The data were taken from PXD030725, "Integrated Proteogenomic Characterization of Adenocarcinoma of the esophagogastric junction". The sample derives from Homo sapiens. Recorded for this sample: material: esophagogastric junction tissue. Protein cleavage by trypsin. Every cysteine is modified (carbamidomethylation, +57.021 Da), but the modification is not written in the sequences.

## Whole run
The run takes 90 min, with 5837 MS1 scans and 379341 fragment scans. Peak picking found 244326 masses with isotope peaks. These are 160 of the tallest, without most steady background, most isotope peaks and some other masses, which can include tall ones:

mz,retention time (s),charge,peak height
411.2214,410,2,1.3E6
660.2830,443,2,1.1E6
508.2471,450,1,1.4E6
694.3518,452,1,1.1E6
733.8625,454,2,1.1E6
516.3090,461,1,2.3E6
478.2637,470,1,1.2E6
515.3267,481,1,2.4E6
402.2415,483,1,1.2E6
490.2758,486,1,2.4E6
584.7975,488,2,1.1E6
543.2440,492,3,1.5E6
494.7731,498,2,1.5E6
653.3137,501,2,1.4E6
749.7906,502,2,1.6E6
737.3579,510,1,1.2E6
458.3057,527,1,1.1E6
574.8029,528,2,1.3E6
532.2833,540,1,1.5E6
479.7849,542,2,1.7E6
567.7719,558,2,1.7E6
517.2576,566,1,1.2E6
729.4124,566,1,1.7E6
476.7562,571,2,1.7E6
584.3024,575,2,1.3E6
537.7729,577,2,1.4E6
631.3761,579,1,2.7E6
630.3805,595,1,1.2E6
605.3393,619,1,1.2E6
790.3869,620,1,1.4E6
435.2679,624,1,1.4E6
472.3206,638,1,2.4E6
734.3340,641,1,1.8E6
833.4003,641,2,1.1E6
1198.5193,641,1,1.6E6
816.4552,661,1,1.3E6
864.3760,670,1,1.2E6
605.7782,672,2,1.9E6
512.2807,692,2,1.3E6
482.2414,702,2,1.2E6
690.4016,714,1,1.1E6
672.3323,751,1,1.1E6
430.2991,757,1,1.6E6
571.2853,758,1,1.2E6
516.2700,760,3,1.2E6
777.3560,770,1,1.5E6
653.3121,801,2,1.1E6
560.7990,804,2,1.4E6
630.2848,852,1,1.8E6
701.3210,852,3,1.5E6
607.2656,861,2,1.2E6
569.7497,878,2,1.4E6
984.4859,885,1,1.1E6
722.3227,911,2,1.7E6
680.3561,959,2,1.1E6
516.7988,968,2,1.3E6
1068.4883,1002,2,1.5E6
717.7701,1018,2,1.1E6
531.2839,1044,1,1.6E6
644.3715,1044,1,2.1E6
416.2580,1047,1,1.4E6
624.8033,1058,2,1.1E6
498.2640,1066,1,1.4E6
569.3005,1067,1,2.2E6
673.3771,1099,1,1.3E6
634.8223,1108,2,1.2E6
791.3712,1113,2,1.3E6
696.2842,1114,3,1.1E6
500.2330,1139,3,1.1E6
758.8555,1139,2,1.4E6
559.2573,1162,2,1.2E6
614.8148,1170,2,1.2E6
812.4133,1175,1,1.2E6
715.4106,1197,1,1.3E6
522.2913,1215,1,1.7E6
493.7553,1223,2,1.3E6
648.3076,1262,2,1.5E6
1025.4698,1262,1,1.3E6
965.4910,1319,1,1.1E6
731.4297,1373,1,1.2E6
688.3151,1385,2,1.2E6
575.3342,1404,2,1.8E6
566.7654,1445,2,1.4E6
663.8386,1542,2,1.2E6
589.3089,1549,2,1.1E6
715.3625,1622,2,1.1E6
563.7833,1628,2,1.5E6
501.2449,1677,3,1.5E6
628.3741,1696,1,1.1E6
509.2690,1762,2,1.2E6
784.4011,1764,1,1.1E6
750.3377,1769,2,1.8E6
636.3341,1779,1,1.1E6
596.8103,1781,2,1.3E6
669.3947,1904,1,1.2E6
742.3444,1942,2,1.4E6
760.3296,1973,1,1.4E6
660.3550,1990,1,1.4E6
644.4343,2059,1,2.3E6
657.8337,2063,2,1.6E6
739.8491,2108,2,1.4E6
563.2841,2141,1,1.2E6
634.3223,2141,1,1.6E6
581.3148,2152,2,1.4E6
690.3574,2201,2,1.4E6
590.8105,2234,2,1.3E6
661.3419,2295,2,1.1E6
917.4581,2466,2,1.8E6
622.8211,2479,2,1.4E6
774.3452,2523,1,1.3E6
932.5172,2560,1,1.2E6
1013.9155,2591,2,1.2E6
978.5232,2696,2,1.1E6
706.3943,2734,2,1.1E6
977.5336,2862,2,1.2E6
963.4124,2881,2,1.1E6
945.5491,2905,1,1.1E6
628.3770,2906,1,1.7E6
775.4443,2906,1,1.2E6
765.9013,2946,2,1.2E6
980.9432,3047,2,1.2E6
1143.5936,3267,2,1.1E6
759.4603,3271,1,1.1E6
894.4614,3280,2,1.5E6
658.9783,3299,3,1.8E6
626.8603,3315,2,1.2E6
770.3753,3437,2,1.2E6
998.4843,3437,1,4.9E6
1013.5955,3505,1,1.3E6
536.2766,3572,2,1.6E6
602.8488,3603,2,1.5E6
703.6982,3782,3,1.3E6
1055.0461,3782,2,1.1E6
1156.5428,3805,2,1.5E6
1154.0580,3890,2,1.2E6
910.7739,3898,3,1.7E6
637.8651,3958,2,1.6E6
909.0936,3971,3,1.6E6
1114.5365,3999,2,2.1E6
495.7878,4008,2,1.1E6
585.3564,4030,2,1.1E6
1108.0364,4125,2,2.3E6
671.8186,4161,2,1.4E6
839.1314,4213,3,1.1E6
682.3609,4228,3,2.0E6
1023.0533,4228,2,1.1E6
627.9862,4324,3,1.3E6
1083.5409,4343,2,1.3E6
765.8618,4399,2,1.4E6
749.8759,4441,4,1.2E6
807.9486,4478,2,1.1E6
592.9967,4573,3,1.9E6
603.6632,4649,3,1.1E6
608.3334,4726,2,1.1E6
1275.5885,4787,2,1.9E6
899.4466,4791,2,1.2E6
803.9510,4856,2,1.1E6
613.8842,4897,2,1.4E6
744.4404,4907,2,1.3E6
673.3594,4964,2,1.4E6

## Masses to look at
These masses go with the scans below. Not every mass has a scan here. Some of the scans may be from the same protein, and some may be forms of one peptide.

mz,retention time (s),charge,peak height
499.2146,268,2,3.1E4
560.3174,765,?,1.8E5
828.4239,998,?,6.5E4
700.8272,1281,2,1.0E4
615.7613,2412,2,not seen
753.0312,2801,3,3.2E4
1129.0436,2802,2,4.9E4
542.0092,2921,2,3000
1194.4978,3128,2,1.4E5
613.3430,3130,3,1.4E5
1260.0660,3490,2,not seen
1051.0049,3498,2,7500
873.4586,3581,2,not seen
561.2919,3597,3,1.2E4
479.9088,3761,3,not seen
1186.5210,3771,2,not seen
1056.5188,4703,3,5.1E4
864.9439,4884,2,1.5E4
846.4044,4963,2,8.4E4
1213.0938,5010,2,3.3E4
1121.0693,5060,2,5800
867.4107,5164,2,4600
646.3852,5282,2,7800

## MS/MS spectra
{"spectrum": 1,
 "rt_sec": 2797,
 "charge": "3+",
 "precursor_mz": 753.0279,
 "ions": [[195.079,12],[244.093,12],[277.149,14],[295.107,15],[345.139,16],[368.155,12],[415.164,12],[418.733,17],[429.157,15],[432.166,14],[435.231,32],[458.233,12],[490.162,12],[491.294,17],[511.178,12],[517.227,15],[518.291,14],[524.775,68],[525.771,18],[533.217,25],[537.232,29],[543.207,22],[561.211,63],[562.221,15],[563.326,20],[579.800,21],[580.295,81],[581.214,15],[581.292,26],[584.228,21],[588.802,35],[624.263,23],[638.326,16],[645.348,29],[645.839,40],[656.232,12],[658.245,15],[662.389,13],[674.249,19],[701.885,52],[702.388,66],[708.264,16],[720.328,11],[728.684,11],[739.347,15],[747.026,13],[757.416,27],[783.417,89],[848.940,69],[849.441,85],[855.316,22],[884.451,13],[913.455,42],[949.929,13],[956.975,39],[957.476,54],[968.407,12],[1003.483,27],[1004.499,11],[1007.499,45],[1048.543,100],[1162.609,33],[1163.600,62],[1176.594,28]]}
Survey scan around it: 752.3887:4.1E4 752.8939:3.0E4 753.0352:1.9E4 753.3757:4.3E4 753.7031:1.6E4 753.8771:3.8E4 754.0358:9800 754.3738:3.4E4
Possible identities:
1. GGETSEMYLIQPDSSVKPYR	0.99
Protein: Fibrinogen beta chain (FGB, P02675)
Assigned peaks:
244.093 b(3)
345.139 b(4)
418.733 y(7)++
432.166 b(5)
435.231 y(3)
524.775 y(9)++
533.217 a(6)
537.232 int(EMYL)
543.207 b(6)-H2O
561.211 b(6)
563.326 y(4)
579.800 y(10)-H2O++
580.295 y(10)-NH3++
588.802 y(10)++
645.348 y(11)++
662.389 y(5)
674.249 b(7)-H2O
701.885 y(12)++
702.388 y(12)++ isotope
747.026 parent-H2O+++
783.417 y(13)++
848.940 y(14)++
849.441 y(14)++ isotope
855.316 b(8)
913.455 y(15)++
956.975 y(16)++
957.476 y(16)++ isotope
968.407 b(9)
1007.499 y(17)++
1048.543 y(9)
1176.594 y(10)

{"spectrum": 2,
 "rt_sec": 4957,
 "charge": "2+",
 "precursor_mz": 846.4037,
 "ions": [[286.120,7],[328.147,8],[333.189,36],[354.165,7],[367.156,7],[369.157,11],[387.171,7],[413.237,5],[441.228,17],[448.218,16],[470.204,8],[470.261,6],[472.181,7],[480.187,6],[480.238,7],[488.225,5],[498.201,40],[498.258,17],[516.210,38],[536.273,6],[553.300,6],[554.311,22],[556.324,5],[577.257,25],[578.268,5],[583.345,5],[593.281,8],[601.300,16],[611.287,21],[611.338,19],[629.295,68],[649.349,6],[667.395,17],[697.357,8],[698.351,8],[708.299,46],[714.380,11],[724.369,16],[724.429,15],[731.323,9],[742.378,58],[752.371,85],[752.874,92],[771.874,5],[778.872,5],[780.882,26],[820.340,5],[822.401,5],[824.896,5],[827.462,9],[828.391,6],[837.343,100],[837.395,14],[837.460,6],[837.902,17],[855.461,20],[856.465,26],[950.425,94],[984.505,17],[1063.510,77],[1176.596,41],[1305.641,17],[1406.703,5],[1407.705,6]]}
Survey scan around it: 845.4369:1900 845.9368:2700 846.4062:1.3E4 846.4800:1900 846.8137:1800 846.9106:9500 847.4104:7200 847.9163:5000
Possible identities:
1. MGPTELLIEMEDWK	0.99
Protein: Fibrinogen beta chain (FGB, P02675)
Assigned peaks:
286.120 b(3)
328.147 int(PTE)
333.189 y(2)
369.157 b(4)-H2O
387.171 b(4)
448.218 y(3)
498.201 b(5)-H2O
516.210 b(5)
577.257 y(4)
601.300 a(6)
611.287 b(6)-H2O
629.295 b(6)
708.299 y(5)
714.380 a(7)
724.369 b(7)-H2O
742.378 b(7)
752.371 y(12)++
752.874 y(12)++ isotope
771.874 y(13)-H2O++
780.882 y(13)++
827.462 a(8)
837.343 y(6)
837.395 parent-H2O++
837.902 parent-H2O++ isotope
855.461 b(8)
950.425 y(7)
984.505 b(9)
1063.510 y(8)
1176.596 y(9)
1305.641 y(10)

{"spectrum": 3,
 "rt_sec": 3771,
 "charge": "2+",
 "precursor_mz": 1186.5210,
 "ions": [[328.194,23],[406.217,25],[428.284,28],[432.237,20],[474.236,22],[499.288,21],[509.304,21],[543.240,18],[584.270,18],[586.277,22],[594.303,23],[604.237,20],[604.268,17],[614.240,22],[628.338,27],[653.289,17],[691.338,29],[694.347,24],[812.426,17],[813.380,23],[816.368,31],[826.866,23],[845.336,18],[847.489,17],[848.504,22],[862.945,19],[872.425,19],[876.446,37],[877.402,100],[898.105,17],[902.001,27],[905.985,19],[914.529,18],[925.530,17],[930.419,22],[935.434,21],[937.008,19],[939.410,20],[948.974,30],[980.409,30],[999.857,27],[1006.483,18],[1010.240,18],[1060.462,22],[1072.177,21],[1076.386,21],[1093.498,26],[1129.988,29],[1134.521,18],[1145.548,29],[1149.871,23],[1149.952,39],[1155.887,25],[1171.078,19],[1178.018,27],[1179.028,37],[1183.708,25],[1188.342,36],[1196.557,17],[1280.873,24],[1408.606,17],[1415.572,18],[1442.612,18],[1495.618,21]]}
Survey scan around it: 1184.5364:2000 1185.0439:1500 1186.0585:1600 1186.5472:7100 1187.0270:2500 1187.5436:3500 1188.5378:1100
Possible identities:
1. LVDVEEMNYMAAEGEGEVCVK	0.90
Protein: Long-chain-fatty-acid--CoA ligase 1 (ACSL1, P33121)
Assigned peaks:
406.217 y(3)
691.338 y(6)
816.368 b(7)
877.402 y(8)
930.419 b(8)
1060.462 y(10)-NH3
1093.498 b(9)
1129.988 y(20)++
1178.018 parent-NH3++
1442.612 y(13)
1495.618 b(13)

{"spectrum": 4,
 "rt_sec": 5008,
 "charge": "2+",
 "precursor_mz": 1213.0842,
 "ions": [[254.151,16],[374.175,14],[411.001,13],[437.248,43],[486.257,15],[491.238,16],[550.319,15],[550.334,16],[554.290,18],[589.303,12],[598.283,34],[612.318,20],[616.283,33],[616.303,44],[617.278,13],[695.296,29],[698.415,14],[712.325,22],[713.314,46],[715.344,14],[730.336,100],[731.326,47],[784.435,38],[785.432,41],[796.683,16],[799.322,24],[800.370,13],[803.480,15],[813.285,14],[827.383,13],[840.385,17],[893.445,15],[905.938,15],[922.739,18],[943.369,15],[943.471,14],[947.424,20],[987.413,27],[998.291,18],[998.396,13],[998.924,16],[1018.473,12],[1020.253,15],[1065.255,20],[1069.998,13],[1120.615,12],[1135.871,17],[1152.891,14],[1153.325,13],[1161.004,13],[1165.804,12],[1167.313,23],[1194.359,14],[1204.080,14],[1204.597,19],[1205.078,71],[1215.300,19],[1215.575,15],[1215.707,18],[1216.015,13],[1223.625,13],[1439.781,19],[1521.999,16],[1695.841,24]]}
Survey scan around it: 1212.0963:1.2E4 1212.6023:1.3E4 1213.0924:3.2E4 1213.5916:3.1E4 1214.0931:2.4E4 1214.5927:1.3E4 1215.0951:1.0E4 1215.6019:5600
Possible identities:
1. ATENTVNPCPDDTLISFLPLAH	0.90
Protein: Long-chain-fatty-acid--CoA ligase 1 (ACSL1, P33121)
Assigned peaks:
437.248 y(4)
550.334 y(5)
598.283 b(6)-H2O
616.303 b(6)
712.325 b(7)-H2O
713.314 b(7)-NH3
730.336 b(7)
784.435 y(7)
827.383 b(8)
987.413 b(9)
1204.080 parent-H2O++
1695.841 y(15)

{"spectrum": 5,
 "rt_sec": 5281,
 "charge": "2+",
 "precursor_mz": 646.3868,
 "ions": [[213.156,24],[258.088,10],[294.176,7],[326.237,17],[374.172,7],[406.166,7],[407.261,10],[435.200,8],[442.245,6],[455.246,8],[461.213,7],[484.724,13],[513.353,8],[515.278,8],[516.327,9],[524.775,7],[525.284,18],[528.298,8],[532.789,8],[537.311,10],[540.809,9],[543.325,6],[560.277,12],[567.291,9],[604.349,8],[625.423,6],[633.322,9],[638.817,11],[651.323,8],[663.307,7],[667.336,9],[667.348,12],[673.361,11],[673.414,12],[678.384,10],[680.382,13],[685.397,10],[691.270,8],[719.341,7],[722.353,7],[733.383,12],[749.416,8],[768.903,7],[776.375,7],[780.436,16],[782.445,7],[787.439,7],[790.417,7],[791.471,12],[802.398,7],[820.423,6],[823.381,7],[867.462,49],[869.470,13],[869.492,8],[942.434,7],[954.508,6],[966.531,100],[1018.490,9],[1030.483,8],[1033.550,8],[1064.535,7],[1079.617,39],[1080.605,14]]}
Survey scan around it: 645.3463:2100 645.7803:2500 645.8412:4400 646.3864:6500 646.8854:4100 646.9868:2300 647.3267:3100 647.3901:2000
Possible identities:
1. LVIVSLMELFK	0.99
Protein: Nucleolar complex protein 3 homolog (NOC3L, Q8WTT2)
Assigned peaks:
213.156 b(2)
294.176 y(2)
374.172 int(LME)
407.261 y(3)
625.423 b(6)
667.348 y(5)
780.436 y(6)
867.462 y(7)
966.531 y(8)
1079.617 y(9)

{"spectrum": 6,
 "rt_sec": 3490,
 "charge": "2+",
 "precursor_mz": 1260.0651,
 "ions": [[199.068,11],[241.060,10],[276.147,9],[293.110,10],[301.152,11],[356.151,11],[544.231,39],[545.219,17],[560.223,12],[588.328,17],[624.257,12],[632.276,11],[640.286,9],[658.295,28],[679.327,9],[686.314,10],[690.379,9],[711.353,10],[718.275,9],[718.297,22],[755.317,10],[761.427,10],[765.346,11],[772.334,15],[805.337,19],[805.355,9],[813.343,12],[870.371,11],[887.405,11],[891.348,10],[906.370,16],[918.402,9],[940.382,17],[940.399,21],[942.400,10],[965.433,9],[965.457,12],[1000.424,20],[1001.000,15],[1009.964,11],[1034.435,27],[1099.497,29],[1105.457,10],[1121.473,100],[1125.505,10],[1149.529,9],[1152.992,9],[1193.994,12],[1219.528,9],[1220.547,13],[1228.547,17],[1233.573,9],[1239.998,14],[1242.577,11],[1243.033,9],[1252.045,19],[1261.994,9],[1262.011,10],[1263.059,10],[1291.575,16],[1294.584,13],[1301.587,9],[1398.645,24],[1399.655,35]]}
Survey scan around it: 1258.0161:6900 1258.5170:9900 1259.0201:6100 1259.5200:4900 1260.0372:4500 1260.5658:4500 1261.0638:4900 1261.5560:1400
Possible identities:
1. NSVDELNNNVEAVSQTSSSSFQY	0.99
Protein: Fibrinogen beta chain (FGB, P02675)
Assigned peaks:
293.110 y(2)-NH3
301.152 b(3)
544.231 y(4)
545.219 b(5)
640.286 b(6)-H2O
658.295 b(6)
718.297 y(6)
755.317 b(7)-NH3
772.334 b(7)
805.337 y(7)
906.370 y(8)
1000.424 b(9)
1034.435 y(9)
1099.497 b(10)
1121.473 y(10)
1220.547 y(11)
1228.547 b(11)
1291.575 y(12)
1398.645 b(13)
1399.655 b(13) isotope

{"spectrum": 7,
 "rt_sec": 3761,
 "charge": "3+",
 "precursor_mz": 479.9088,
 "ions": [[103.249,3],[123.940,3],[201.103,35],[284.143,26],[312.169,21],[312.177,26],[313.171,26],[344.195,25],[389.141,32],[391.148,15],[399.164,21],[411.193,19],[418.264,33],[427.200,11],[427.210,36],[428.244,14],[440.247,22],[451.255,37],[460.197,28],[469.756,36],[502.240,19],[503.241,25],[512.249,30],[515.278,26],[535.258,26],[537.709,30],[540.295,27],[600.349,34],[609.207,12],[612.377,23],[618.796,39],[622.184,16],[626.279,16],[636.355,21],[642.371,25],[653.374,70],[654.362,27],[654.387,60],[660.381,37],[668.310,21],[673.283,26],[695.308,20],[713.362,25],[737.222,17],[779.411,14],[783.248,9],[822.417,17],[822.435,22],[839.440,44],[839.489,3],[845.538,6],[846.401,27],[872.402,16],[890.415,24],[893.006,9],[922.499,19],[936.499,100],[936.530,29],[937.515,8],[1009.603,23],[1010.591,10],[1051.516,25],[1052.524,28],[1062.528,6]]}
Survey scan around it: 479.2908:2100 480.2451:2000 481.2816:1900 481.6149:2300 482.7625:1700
Possible identities:
1. ICIDPWLLDHR	0.99
Protein: E3 ubiquitin-protein ligase RNF149 (RNF149, Q8NC42)
Assigned peaks:
312.177 y(2)
399.164 int(DPW)
427.200 y(3)
502.240 b(4)
512.249 int(IDPW)
540.295 y(4)
636.355 y(5)-NH3
653.374 y(5)
822.417 y(6)-NH3
839.440 y(6)
936.499 y(7)
1051.516 y(8)
1052.524 y(8) isotope

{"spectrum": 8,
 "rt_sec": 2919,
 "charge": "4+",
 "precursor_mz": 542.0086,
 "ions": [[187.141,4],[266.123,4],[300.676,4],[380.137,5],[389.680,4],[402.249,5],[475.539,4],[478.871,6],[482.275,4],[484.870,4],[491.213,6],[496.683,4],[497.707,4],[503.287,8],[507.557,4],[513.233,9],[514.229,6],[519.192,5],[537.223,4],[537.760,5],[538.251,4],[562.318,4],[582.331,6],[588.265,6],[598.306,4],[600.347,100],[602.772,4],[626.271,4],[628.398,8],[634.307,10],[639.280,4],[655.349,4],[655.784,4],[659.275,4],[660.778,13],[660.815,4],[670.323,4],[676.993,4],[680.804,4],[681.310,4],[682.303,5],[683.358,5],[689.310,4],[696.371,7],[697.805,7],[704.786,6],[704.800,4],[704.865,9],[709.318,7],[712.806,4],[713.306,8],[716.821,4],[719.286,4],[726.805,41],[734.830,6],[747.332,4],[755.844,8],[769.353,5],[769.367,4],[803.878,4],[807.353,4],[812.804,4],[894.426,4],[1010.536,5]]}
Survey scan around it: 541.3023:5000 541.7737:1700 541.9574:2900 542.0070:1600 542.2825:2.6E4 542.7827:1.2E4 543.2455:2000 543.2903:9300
Possible identities:
1. HQLYIDETVNSNIPTNLR and a calcium ion in place of two protons (+37.947 Da), position not fixed by the fragments	0.40
2. none of these	0.60
Protein: Fibrinogen beta chain (FGB, P02675), if the peptide is right
Assigned peaks:
266.123 b(2)
300.676 y(5)++
402.249 y(3)
503.287 y(4)
537.760 parent-NH3++++
582.331 y(5)-H2O
600.347 y(5)
626.271 b(10)++
655.349 b(5)
660.778 b(11)-H2O++
726.805 b(12)++
747.332 y(13)-NH3++
755.844 y(13)++
803.878 y(14)-NH3++
1010.536 y(9)-H2O

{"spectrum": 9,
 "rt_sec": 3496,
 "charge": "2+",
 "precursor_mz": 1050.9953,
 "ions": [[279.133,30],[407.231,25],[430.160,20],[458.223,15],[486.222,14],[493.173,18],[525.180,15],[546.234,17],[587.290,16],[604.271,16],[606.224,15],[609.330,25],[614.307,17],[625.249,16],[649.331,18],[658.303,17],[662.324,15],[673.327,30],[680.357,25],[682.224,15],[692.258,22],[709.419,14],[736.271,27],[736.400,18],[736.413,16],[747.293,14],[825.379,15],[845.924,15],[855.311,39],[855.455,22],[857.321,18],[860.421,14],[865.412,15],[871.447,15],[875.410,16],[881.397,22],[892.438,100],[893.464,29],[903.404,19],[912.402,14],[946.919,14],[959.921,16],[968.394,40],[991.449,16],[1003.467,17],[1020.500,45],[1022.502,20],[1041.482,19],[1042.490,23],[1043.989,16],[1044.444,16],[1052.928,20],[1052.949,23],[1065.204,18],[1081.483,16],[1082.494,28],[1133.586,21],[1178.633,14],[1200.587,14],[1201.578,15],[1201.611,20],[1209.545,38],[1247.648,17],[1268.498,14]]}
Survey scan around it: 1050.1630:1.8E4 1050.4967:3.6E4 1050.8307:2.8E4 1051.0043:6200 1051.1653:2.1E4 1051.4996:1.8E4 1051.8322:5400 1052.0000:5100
Against scan 1, this peptide measures about 156.09 Da lighter. Shared peaks include that scan's b(8) and b(9). Moved by the same mass: scan 1's y(4) to 407.231 (y(3) here), y(9) to 892.438 (y(8) here), y(10) to 1020.500 (y(9) here).
Possible identities:
1. GGETSEMYLIQPDSSVKPY	0.99
Protein: Fibrinogen beta chain (FGB, P02675)
Assigned peaks:
279.133 y(2)
407.231 y(3)
486.222 int(PDSSV)
680.357 y(6)
692.258 b(7)
855.311 b(8)
875.410 y(8)-NH3
892.438 y(8)
903.404 b(17)-NH3++
968.394 b(9)
1003.467 y(9)-NH3
1020.500 y(9)
1022.502 y(18)++
1042.490 parent-NH3++
1081.483 b(10)
1133.586 y(10)
1209.545 b(11)

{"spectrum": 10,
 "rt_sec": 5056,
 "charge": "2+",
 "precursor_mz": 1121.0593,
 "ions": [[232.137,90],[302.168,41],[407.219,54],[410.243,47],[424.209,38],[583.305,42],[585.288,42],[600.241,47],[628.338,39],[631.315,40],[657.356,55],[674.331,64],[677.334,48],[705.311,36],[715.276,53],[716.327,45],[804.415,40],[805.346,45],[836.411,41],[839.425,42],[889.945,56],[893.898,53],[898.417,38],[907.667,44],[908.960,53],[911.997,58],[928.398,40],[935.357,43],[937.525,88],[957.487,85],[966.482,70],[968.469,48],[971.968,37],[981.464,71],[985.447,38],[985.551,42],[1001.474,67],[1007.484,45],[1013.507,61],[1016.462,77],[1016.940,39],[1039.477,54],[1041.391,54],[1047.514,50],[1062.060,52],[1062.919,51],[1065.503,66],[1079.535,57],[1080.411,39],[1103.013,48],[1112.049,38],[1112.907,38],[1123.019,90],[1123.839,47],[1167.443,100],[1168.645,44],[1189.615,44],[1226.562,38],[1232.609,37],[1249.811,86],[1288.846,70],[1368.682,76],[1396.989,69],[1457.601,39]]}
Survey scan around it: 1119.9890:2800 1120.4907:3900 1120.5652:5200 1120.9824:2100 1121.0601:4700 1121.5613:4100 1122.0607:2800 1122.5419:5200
Possible identities: no confident match

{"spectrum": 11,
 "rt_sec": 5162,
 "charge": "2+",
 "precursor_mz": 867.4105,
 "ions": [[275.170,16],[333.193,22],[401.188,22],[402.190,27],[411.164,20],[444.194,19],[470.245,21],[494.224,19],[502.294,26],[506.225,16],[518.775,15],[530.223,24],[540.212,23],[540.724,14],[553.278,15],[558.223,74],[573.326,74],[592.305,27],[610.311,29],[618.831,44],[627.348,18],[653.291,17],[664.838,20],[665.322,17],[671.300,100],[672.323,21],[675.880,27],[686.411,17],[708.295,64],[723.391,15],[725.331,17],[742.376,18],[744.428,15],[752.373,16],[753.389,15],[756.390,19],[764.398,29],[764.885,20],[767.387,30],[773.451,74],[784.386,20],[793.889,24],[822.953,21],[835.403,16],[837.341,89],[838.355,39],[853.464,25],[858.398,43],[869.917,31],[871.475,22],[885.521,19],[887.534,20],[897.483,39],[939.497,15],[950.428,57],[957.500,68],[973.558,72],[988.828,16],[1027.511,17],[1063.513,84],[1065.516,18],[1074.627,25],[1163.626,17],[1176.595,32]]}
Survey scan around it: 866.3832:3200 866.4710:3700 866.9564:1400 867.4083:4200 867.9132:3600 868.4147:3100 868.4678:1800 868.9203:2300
Relative to scan 2, this peptide measures about 42.01 Da heavier. The peaks in common include scan 2's y(2), y(5), y(6), y(7), y(8), y(9) and y(12)++. Moved by the same mass: that scan's b(5) to 558.223, b(6) to 671.300, b(7) to 784.386, b(8) to 897.483.
Possible identities:
1. (+26)-M(ox)GPTELLIEMEDWK	0.50
2. none of these	0.50
Protein: Fibrinogen beta chain (FGB, P02675), if the peptide is right
Assigned peaks:
333.193 y(2)
411.164 b(4)-H2O
494.224 b(5)-CH4SO
530.223 a(5)
540.212 b(5)-H2O
558.223 b(5)
653.291 b(6)-H2O
671.300 b(6)
708.295 y(5)
752.373 y(12)++
784.386 b(7)
837.341 y(6)
858.398 parent-H2O++
897.483 b(8)
950.428 y(7)
1063.513 y(8)
1176.595 y(9)

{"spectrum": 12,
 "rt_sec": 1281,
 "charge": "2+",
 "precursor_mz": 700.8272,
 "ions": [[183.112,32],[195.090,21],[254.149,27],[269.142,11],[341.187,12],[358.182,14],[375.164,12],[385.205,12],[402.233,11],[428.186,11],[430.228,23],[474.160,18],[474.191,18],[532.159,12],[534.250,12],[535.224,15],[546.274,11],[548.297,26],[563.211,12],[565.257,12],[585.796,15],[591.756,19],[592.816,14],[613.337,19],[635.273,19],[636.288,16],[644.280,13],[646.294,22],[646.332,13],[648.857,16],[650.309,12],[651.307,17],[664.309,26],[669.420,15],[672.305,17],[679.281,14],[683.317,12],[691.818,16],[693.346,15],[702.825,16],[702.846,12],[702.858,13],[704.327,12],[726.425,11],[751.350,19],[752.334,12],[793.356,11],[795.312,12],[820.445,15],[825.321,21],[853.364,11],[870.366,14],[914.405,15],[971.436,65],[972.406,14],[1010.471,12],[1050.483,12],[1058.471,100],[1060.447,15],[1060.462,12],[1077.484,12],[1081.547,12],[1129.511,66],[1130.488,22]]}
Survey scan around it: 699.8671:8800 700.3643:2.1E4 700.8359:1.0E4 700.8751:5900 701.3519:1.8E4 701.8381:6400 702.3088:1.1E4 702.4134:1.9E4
Possible identities:
1. LSAASGYSDVTDSK	0.99
Protein: Putative postmeiotic segregation increased 2-like protein 11 (PMS2P11, Q13670)
Assigned peaks:
183.112 b(2)-H2O
254.149 b(3)-H2O
402.233 a(5)
430.228 b(5)
565.257 y(11)++
591.756 y(12)-H2O++
635.273 y(13)-H2O++
644.280 y(13)++
646.294 y(6)-H2O
650.309 b(7)
664.309 y(6)
691.818 parent-H2O++
751.350 y(7)
914.405 y(8)
971.436 y(9)
1058.471 y(10)
1129.511 y(11)

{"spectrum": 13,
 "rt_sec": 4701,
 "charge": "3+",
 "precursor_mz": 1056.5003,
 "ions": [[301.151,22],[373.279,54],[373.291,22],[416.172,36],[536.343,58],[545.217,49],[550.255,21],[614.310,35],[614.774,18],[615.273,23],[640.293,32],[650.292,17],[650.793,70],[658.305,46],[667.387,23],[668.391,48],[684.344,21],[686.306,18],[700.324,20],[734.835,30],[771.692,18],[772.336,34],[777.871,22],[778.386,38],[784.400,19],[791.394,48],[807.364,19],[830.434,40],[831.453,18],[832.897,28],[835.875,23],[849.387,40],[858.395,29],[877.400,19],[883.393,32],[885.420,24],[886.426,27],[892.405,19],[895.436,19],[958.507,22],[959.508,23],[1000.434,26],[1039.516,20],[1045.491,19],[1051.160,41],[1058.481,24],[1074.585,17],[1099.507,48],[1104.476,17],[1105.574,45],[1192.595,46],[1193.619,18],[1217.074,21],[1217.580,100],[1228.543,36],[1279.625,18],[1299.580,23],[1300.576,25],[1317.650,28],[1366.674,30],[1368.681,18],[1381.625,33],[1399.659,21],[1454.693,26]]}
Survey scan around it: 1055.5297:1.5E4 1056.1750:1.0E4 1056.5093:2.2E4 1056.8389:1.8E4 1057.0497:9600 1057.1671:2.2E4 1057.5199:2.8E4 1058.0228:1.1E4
Against scan 6, the neutral mass is about 648.36 Da heavier. The peaks in common include that scan's b(3), b(5), b(6), b(7), b(9), b(10) and b(11). Shifted by that mass: that scan's y(4) to 1192.595 (y(9) here), y(6) to 1366.674 (y(11) here).
Possible identities:
1. NSVDELNNNVEAVSQTSSSSFQYMYLLK	0.99
Protein: Fibrinogen beta chain (FGB, P02675)
Assigned peaks:
301.151 b(3)
373.279 y(3)
416.172 b(4)
536.343 y(4)
545.217 b(5)
640.293 b(6)-H2O
658.305 b(6)
667.387 y(5)
772.336 b(7)
777.871 y(13)++
830.434 y(6)
832.897 y(14)-H2O++
885.420 y(15)++
958.507 y(7)
959.508 y(7) isotope
1000.434 b(9)
1099.507 b(10)
1105.574 y(8)
1192.595 y(9)
1228.543 b(11)
1279.625 y(10)
1299.580 b(12)
1300.576 b(12) isotope
1366.674 y(11)
1381.625 b(13)-NH3

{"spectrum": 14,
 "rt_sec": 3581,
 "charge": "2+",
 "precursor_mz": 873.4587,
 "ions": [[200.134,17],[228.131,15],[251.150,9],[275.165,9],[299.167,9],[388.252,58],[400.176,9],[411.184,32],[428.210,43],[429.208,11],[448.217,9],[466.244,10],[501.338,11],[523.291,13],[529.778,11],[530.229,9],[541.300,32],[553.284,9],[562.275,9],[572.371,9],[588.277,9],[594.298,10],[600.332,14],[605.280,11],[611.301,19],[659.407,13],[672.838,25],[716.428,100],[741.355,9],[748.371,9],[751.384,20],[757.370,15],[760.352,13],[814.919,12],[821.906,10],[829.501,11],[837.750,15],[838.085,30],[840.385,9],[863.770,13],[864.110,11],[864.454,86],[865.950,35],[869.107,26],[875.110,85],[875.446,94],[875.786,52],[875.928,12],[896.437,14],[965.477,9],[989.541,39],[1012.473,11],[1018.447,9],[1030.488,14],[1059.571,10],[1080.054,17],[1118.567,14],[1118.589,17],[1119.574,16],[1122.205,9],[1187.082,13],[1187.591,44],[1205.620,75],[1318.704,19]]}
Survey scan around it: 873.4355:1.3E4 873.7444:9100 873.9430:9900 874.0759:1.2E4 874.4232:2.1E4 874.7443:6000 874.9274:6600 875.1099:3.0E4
Possible identities:
1. QVAELSECIGSALIQK	0.99
Protein: Long-chain-fatty-acid--CoA ligase 1 (ACSL1, P33121)
Assigned peaks:
228.131 b(2)
299.167 b(3)
388.252 y(3)
411.184 b(4)-NH3
428.210 b(4)
501.338 y(4)
523.291 b(5)-H2O
541.300 b(5)
572.371 y(5)
594.298 y(11)-H2O++
611.301 b(6)-NH3
659.407 y(6)
716.428 y(7)
751.384 y(14)-NH3++
757.370 b(7)
829.501 y(8)
864.454 parent-H2O++
989.541 y(9)
1012.473 b(9)-H2O
1030.488 b(9)
1118.589 y(10)
1187.591 y(11)-H2O
1205.620 y(11)
1318.704 y(12)

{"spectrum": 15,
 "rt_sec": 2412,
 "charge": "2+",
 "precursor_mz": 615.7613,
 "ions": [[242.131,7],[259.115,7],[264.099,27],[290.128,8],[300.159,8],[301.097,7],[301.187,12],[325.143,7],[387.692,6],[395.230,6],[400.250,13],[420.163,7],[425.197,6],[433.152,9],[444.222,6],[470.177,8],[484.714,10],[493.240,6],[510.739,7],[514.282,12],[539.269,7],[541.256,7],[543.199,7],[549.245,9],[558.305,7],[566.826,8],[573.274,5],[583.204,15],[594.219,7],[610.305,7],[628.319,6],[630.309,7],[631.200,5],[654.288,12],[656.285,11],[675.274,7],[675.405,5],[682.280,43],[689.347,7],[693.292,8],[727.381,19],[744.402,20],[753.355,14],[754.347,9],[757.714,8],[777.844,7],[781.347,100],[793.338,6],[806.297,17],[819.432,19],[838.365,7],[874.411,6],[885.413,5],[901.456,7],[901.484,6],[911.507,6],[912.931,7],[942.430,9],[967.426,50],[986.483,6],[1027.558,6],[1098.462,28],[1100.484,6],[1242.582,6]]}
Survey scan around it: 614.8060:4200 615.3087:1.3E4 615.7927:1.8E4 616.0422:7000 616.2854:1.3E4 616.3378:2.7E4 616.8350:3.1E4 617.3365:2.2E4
Possible identities:
1. HGTDDGVVWMN	0.99
Protein: Fibrinogen beta chain (FGB, P02675)
Assigned peaks:
264.099 y(2)
433.152 y(3)-NH3
549.245 y(4)
583.204 b(6)
682.280 b(7)
781.347 b(8)
967.426 b(9)
1098.462 b(10)

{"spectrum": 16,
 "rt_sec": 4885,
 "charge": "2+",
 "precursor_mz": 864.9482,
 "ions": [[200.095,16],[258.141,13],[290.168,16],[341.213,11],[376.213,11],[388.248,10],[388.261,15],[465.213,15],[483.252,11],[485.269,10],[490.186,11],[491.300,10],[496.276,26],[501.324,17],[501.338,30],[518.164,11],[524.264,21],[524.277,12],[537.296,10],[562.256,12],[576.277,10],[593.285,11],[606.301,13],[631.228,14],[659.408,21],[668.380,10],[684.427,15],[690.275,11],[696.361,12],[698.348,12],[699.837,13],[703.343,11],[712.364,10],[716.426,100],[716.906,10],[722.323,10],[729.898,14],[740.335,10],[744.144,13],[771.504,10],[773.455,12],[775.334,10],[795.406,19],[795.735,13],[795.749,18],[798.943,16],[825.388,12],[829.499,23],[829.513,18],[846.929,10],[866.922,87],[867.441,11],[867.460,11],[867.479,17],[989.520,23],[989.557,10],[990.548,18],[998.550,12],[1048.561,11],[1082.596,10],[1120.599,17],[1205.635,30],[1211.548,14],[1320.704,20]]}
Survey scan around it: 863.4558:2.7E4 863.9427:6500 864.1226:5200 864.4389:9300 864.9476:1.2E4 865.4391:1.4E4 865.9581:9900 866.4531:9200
Relative to scan 14, this peptide measures about 17.02 Da lighter. Shared peaks include scan 14's y(3), y(4), y(6), y(7), y(8), y(9) and y(11). Shifted by that mass: scan 14's b(5) to 524.277, b(7) to 740.335.
Possible identities:
1. (pyro)-QVAELSECIGSALIQK	0.90
Protein: Long-chain-fatty-acid--CoA ligase 1 (ACSL1, P33121)
Assigned peaks:
258.141 y(2)-NH3
388.261 y(3)
496.276 a(5)
501.338 y(4)
524.277 b(5)
593.285 b(6)-H2O
659.408 y(6)
716.426 y(7)
722.323 b(7)-H2O
740.335 b(7)
829.513 y(8)
989.557 y(9)
1205.635 y(11)
1211.548 b(12)-NH3

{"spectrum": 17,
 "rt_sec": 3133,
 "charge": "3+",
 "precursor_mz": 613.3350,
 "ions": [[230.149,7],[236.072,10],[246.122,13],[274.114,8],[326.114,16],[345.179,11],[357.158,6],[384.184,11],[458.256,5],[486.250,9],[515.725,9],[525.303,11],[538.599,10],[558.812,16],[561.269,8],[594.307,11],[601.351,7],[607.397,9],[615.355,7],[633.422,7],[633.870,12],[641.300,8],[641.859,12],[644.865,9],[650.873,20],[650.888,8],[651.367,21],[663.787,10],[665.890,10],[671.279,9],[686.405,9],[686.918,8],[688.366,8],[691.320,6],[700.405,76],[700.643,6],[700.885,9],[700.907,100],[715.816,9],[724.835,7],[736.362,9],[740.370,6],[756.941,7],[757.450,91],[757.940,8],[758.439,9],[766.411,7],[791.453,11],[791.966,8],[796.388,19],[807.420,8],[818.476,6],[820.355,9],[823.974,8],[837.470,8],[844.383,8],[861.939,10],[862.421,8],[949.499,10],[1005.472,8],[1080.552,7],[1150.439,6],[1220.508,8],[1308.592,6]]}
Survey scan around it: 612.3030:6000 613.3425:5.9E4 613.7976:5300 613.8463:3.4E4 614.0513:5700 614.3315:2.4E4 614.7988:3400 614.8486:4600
Possible identities:
1. RKPKPPAPEDLAVICF	0.90
Protein: Long-chain-fatty-acid--CoA ligase 1 (ACSL1, P33121)
Assigned peaks:
326.114 y(2)
486.250 y(13)+++
558.812 b(10)++
607.397 b(5)
615.355 b(11)++
641.859 b(12)-H2O++
650.873 b(12)++
700.405 b(13)++
700.907 b(13)++ isotope
756.941 b(14)++

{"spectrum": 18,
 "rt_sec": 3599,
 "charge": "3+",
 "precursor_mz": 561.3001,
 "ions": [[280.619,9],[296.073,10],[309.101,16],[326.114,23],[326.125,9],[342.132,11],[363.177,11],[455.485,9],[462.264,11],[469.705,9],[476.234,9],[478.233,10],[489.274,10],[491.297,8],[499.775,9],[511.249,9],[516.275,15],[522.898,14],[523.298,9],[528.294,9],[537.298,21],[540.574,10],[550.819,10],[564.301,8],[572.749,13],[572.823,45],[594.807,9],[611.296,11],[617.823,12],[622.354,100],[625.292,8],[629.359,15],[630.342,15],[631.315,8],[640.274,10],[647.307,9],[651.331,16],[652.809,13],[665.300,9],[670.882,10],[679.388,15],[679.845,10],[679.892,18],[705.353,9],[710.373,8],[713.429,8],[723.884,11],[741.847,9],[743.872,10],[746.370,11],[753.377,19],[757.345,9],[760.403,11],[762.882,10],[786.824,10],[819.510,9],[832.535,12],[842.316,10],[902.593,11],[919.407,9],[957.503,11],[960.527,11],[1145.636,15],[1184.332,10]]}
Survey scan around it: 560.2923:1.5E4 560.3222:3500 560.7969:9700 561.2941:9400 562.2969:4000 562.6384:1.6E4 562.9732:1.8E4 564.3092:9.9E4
Against scan 17, this peptide measures about 156.10 Da lighter. Recurring here: that scan's y(2). Moved by the same mass, divided by the ion's charge: that scan's b(11)++ to 537.298 (b(10)++ here), b(12)++ to 572.823 (b(11)++ here), b(13)++ to 622.354 (b(12)++ here).
Possible identities:
1. KPKPPAPEDLAVICF	0.75
2. none of these	0.25
Protein: Long-chain-fatty-acid--CoA ligase 1 (ACSL1, P33121), if the peptide is right
Assigned peaks:
326.114 y(2)
491.297 int(PKPPA)
528.294 b(10)-H2O++
537.298 b(10)++
564.301 b(11)-NH3++
572.823 b(11)++
622.354 b(12)++
960.527 b(9)

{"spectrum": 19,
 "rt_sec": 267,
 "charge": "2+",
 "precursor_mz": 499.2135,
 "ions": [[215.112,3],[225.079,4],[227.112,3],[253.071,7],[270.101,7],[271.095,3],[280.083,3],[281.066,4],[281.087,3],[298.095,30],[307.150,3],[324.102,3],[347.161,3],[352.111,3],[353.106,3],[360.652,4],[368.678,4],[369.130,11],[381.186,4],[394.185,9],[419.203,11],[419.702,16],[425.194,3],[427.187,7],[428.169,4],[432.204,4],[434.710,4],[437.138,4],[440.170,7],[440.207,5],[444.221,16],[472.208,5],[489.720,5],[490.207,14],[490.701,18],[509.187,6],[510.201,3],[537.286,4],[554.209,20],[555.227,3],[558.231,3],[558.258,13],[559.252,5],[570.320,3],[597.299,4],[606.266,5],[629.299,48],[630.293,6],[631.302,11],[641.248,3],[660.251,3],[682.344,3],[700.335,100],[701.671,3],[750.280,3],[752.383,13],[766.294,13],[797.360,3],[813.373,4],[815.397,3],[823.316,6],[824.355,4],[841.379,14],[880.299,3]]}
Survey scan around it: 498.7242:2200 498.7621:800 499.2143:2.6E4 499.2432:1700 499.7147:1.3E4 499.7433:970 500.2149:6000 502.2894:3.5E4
Possible identities:
1. CHAANPN(deam)GR	0.95
Protein: Fibrinogen beta chain (FGB, P02675)
Assigned peaks:
215.112 y(2)-NH3
270.101 a(2)
280.083 b(2)-H2O
298.095 b(2)
347.161 y(3)
369.130 b(3)
419.203 y(8)++
427.187 y(4)-NH3
440.170 b(4)
444.221 y(4)
490.207 parent-H2O++
490.701 parent-NH3++
554.209 b(5)
558.258 y(5)
629.299 y(6)
700.335 y(7)
766.294 b(7)
823.316 b(8)

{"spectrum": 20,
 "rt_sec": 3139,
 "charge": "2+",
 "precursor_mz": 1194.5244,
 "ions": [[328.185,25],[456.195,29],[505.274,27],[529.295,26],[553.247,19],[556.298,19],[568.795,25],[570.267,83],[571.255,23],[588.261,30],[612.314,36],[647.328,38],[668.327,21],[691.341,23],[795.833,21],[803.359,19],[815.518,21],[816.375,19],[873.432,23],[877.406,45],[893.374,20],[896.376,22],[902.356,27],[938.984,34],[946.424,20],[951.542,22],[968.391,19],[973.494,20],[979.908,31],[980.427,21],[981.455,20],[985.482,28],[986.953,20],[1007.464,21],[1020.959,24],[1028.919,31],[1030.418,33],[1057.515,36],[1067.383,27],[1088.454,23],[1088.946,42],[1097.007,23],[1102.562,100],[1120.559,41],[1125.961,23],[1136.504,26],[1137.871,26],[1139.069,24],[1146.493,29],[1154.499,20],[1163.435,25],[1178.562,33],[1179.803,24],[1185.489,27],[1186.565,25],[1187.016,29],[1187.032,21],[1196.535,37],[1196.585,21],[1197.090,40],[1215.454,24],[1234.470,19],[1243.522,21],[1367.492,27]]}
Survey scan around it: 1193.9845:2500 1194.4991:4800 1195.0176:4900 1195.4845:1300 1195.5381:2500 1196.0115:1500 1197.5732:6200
Relative to scan 3, the neutral mass is about 16.01 Da heavier. Shared peaks include scan 3's b(7), y(6) and y(8).
Possible identities:
1. LVDVEEMNYM(ox)AAEGEGEVCVK	0.80
2. LVDVEEM(ox)NYMAAEGEGEVCVK	0.10
Protein: Long-chain-fatty-acid--CoA ligase 1 (ACSL1, P33121)
Assigned peaks for the first candidate:
328.185 b(3)
505.274 y(4)
556.298 b(5)
691.341 y(6)
803.359 y(7)-NH3
816.375 b(7)
877.406 y(8)
1088.454 y(19)++
1088.946 y(19)++ isotope

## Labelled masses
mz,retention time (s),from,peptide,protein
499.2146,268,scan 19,CHAANPN(deam)GR,FGB
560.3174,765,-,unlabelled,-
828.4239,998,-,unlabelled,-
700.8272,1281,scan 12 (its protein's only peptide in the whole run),LSAASGYSDVTDSK,PMS2P11 (rests on one peptide)
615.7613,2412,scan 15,HGTDDGVVWMN,FGB
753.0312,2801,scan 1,GGETSEMYLIQPDSSVKPYR,FGB
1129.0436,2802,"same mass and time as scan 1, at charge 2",GGETSEMYLIQPDSSVKPYR,FGB
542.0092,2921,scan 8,HQLYIDETVNSNIPTNLR with a calcium ion in place of two protons (+37.947 Da); the site is not settled (only a guess),"FGB, if the peptide is right"
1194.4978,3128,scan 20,LVDVEEMNYM(ox)AAEGEGEVCVK (site uncertain),ACSL1
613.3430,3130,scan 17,RKPKPPAPEDLAVICF,ACSL1
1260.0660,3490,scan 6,NSVDELNNNVEAVSQTSSSSFQY,FGB
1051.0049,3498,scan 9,GGETSEMYLIQPDSSVKPY,FGB
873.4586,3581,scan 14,QVAELSECIGSALIQK,ACSL1
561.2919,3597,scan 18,KPKPPAPEDLAVICF (uncertain),"ACSL1, if the peptide is right"
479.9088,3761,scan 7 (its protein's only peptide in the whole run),ICIDPWLLDHR,RNF149 (rests on one peptide)
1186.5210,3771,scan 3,LVDVEEMNYMAAEGEGEVCVK,ACSL1
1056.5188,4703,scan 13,NSVDELNNNVEAVSQTSSSSFQYMYLLK,FGB
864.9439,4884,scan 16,(pyro)-QVAELSECIGSALIQK,ACSL1
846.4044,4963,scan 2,MGPTELLIEMEDWK,FGB
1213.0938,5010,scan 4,ATENTVNPCPDDTLISFLPLAH,ACSL1
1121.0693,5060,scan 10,unlabelled,-
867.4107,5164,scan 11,(+26)-M(ox)GPTELLIEMEDWK (uncertain),"FGB, if the peptide is right"
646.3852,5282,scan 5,LVIVSLMELFK,NOC3L

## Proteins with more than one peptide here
- Scans 1, 2, 6, 9, 13, 15 and 19: 7 peptides of Fibrinogen beta chain (FGB, P02675). These scans cover residues 125-152, 248-267, 335-348, 437-445 and 459-469 of its 491 residues. Scans 8 and 11 may belong here too.
- Scans 3, 4, 14, 16, 17 and 20: 4 peptides of Long-chain-fatty-acid--CoA ligase 1 (ACSL1, P33121). These scans cover residues 125-140, 260-275, 303-324 and 491-511 of its 698 residues. Scan 18 may belong here too.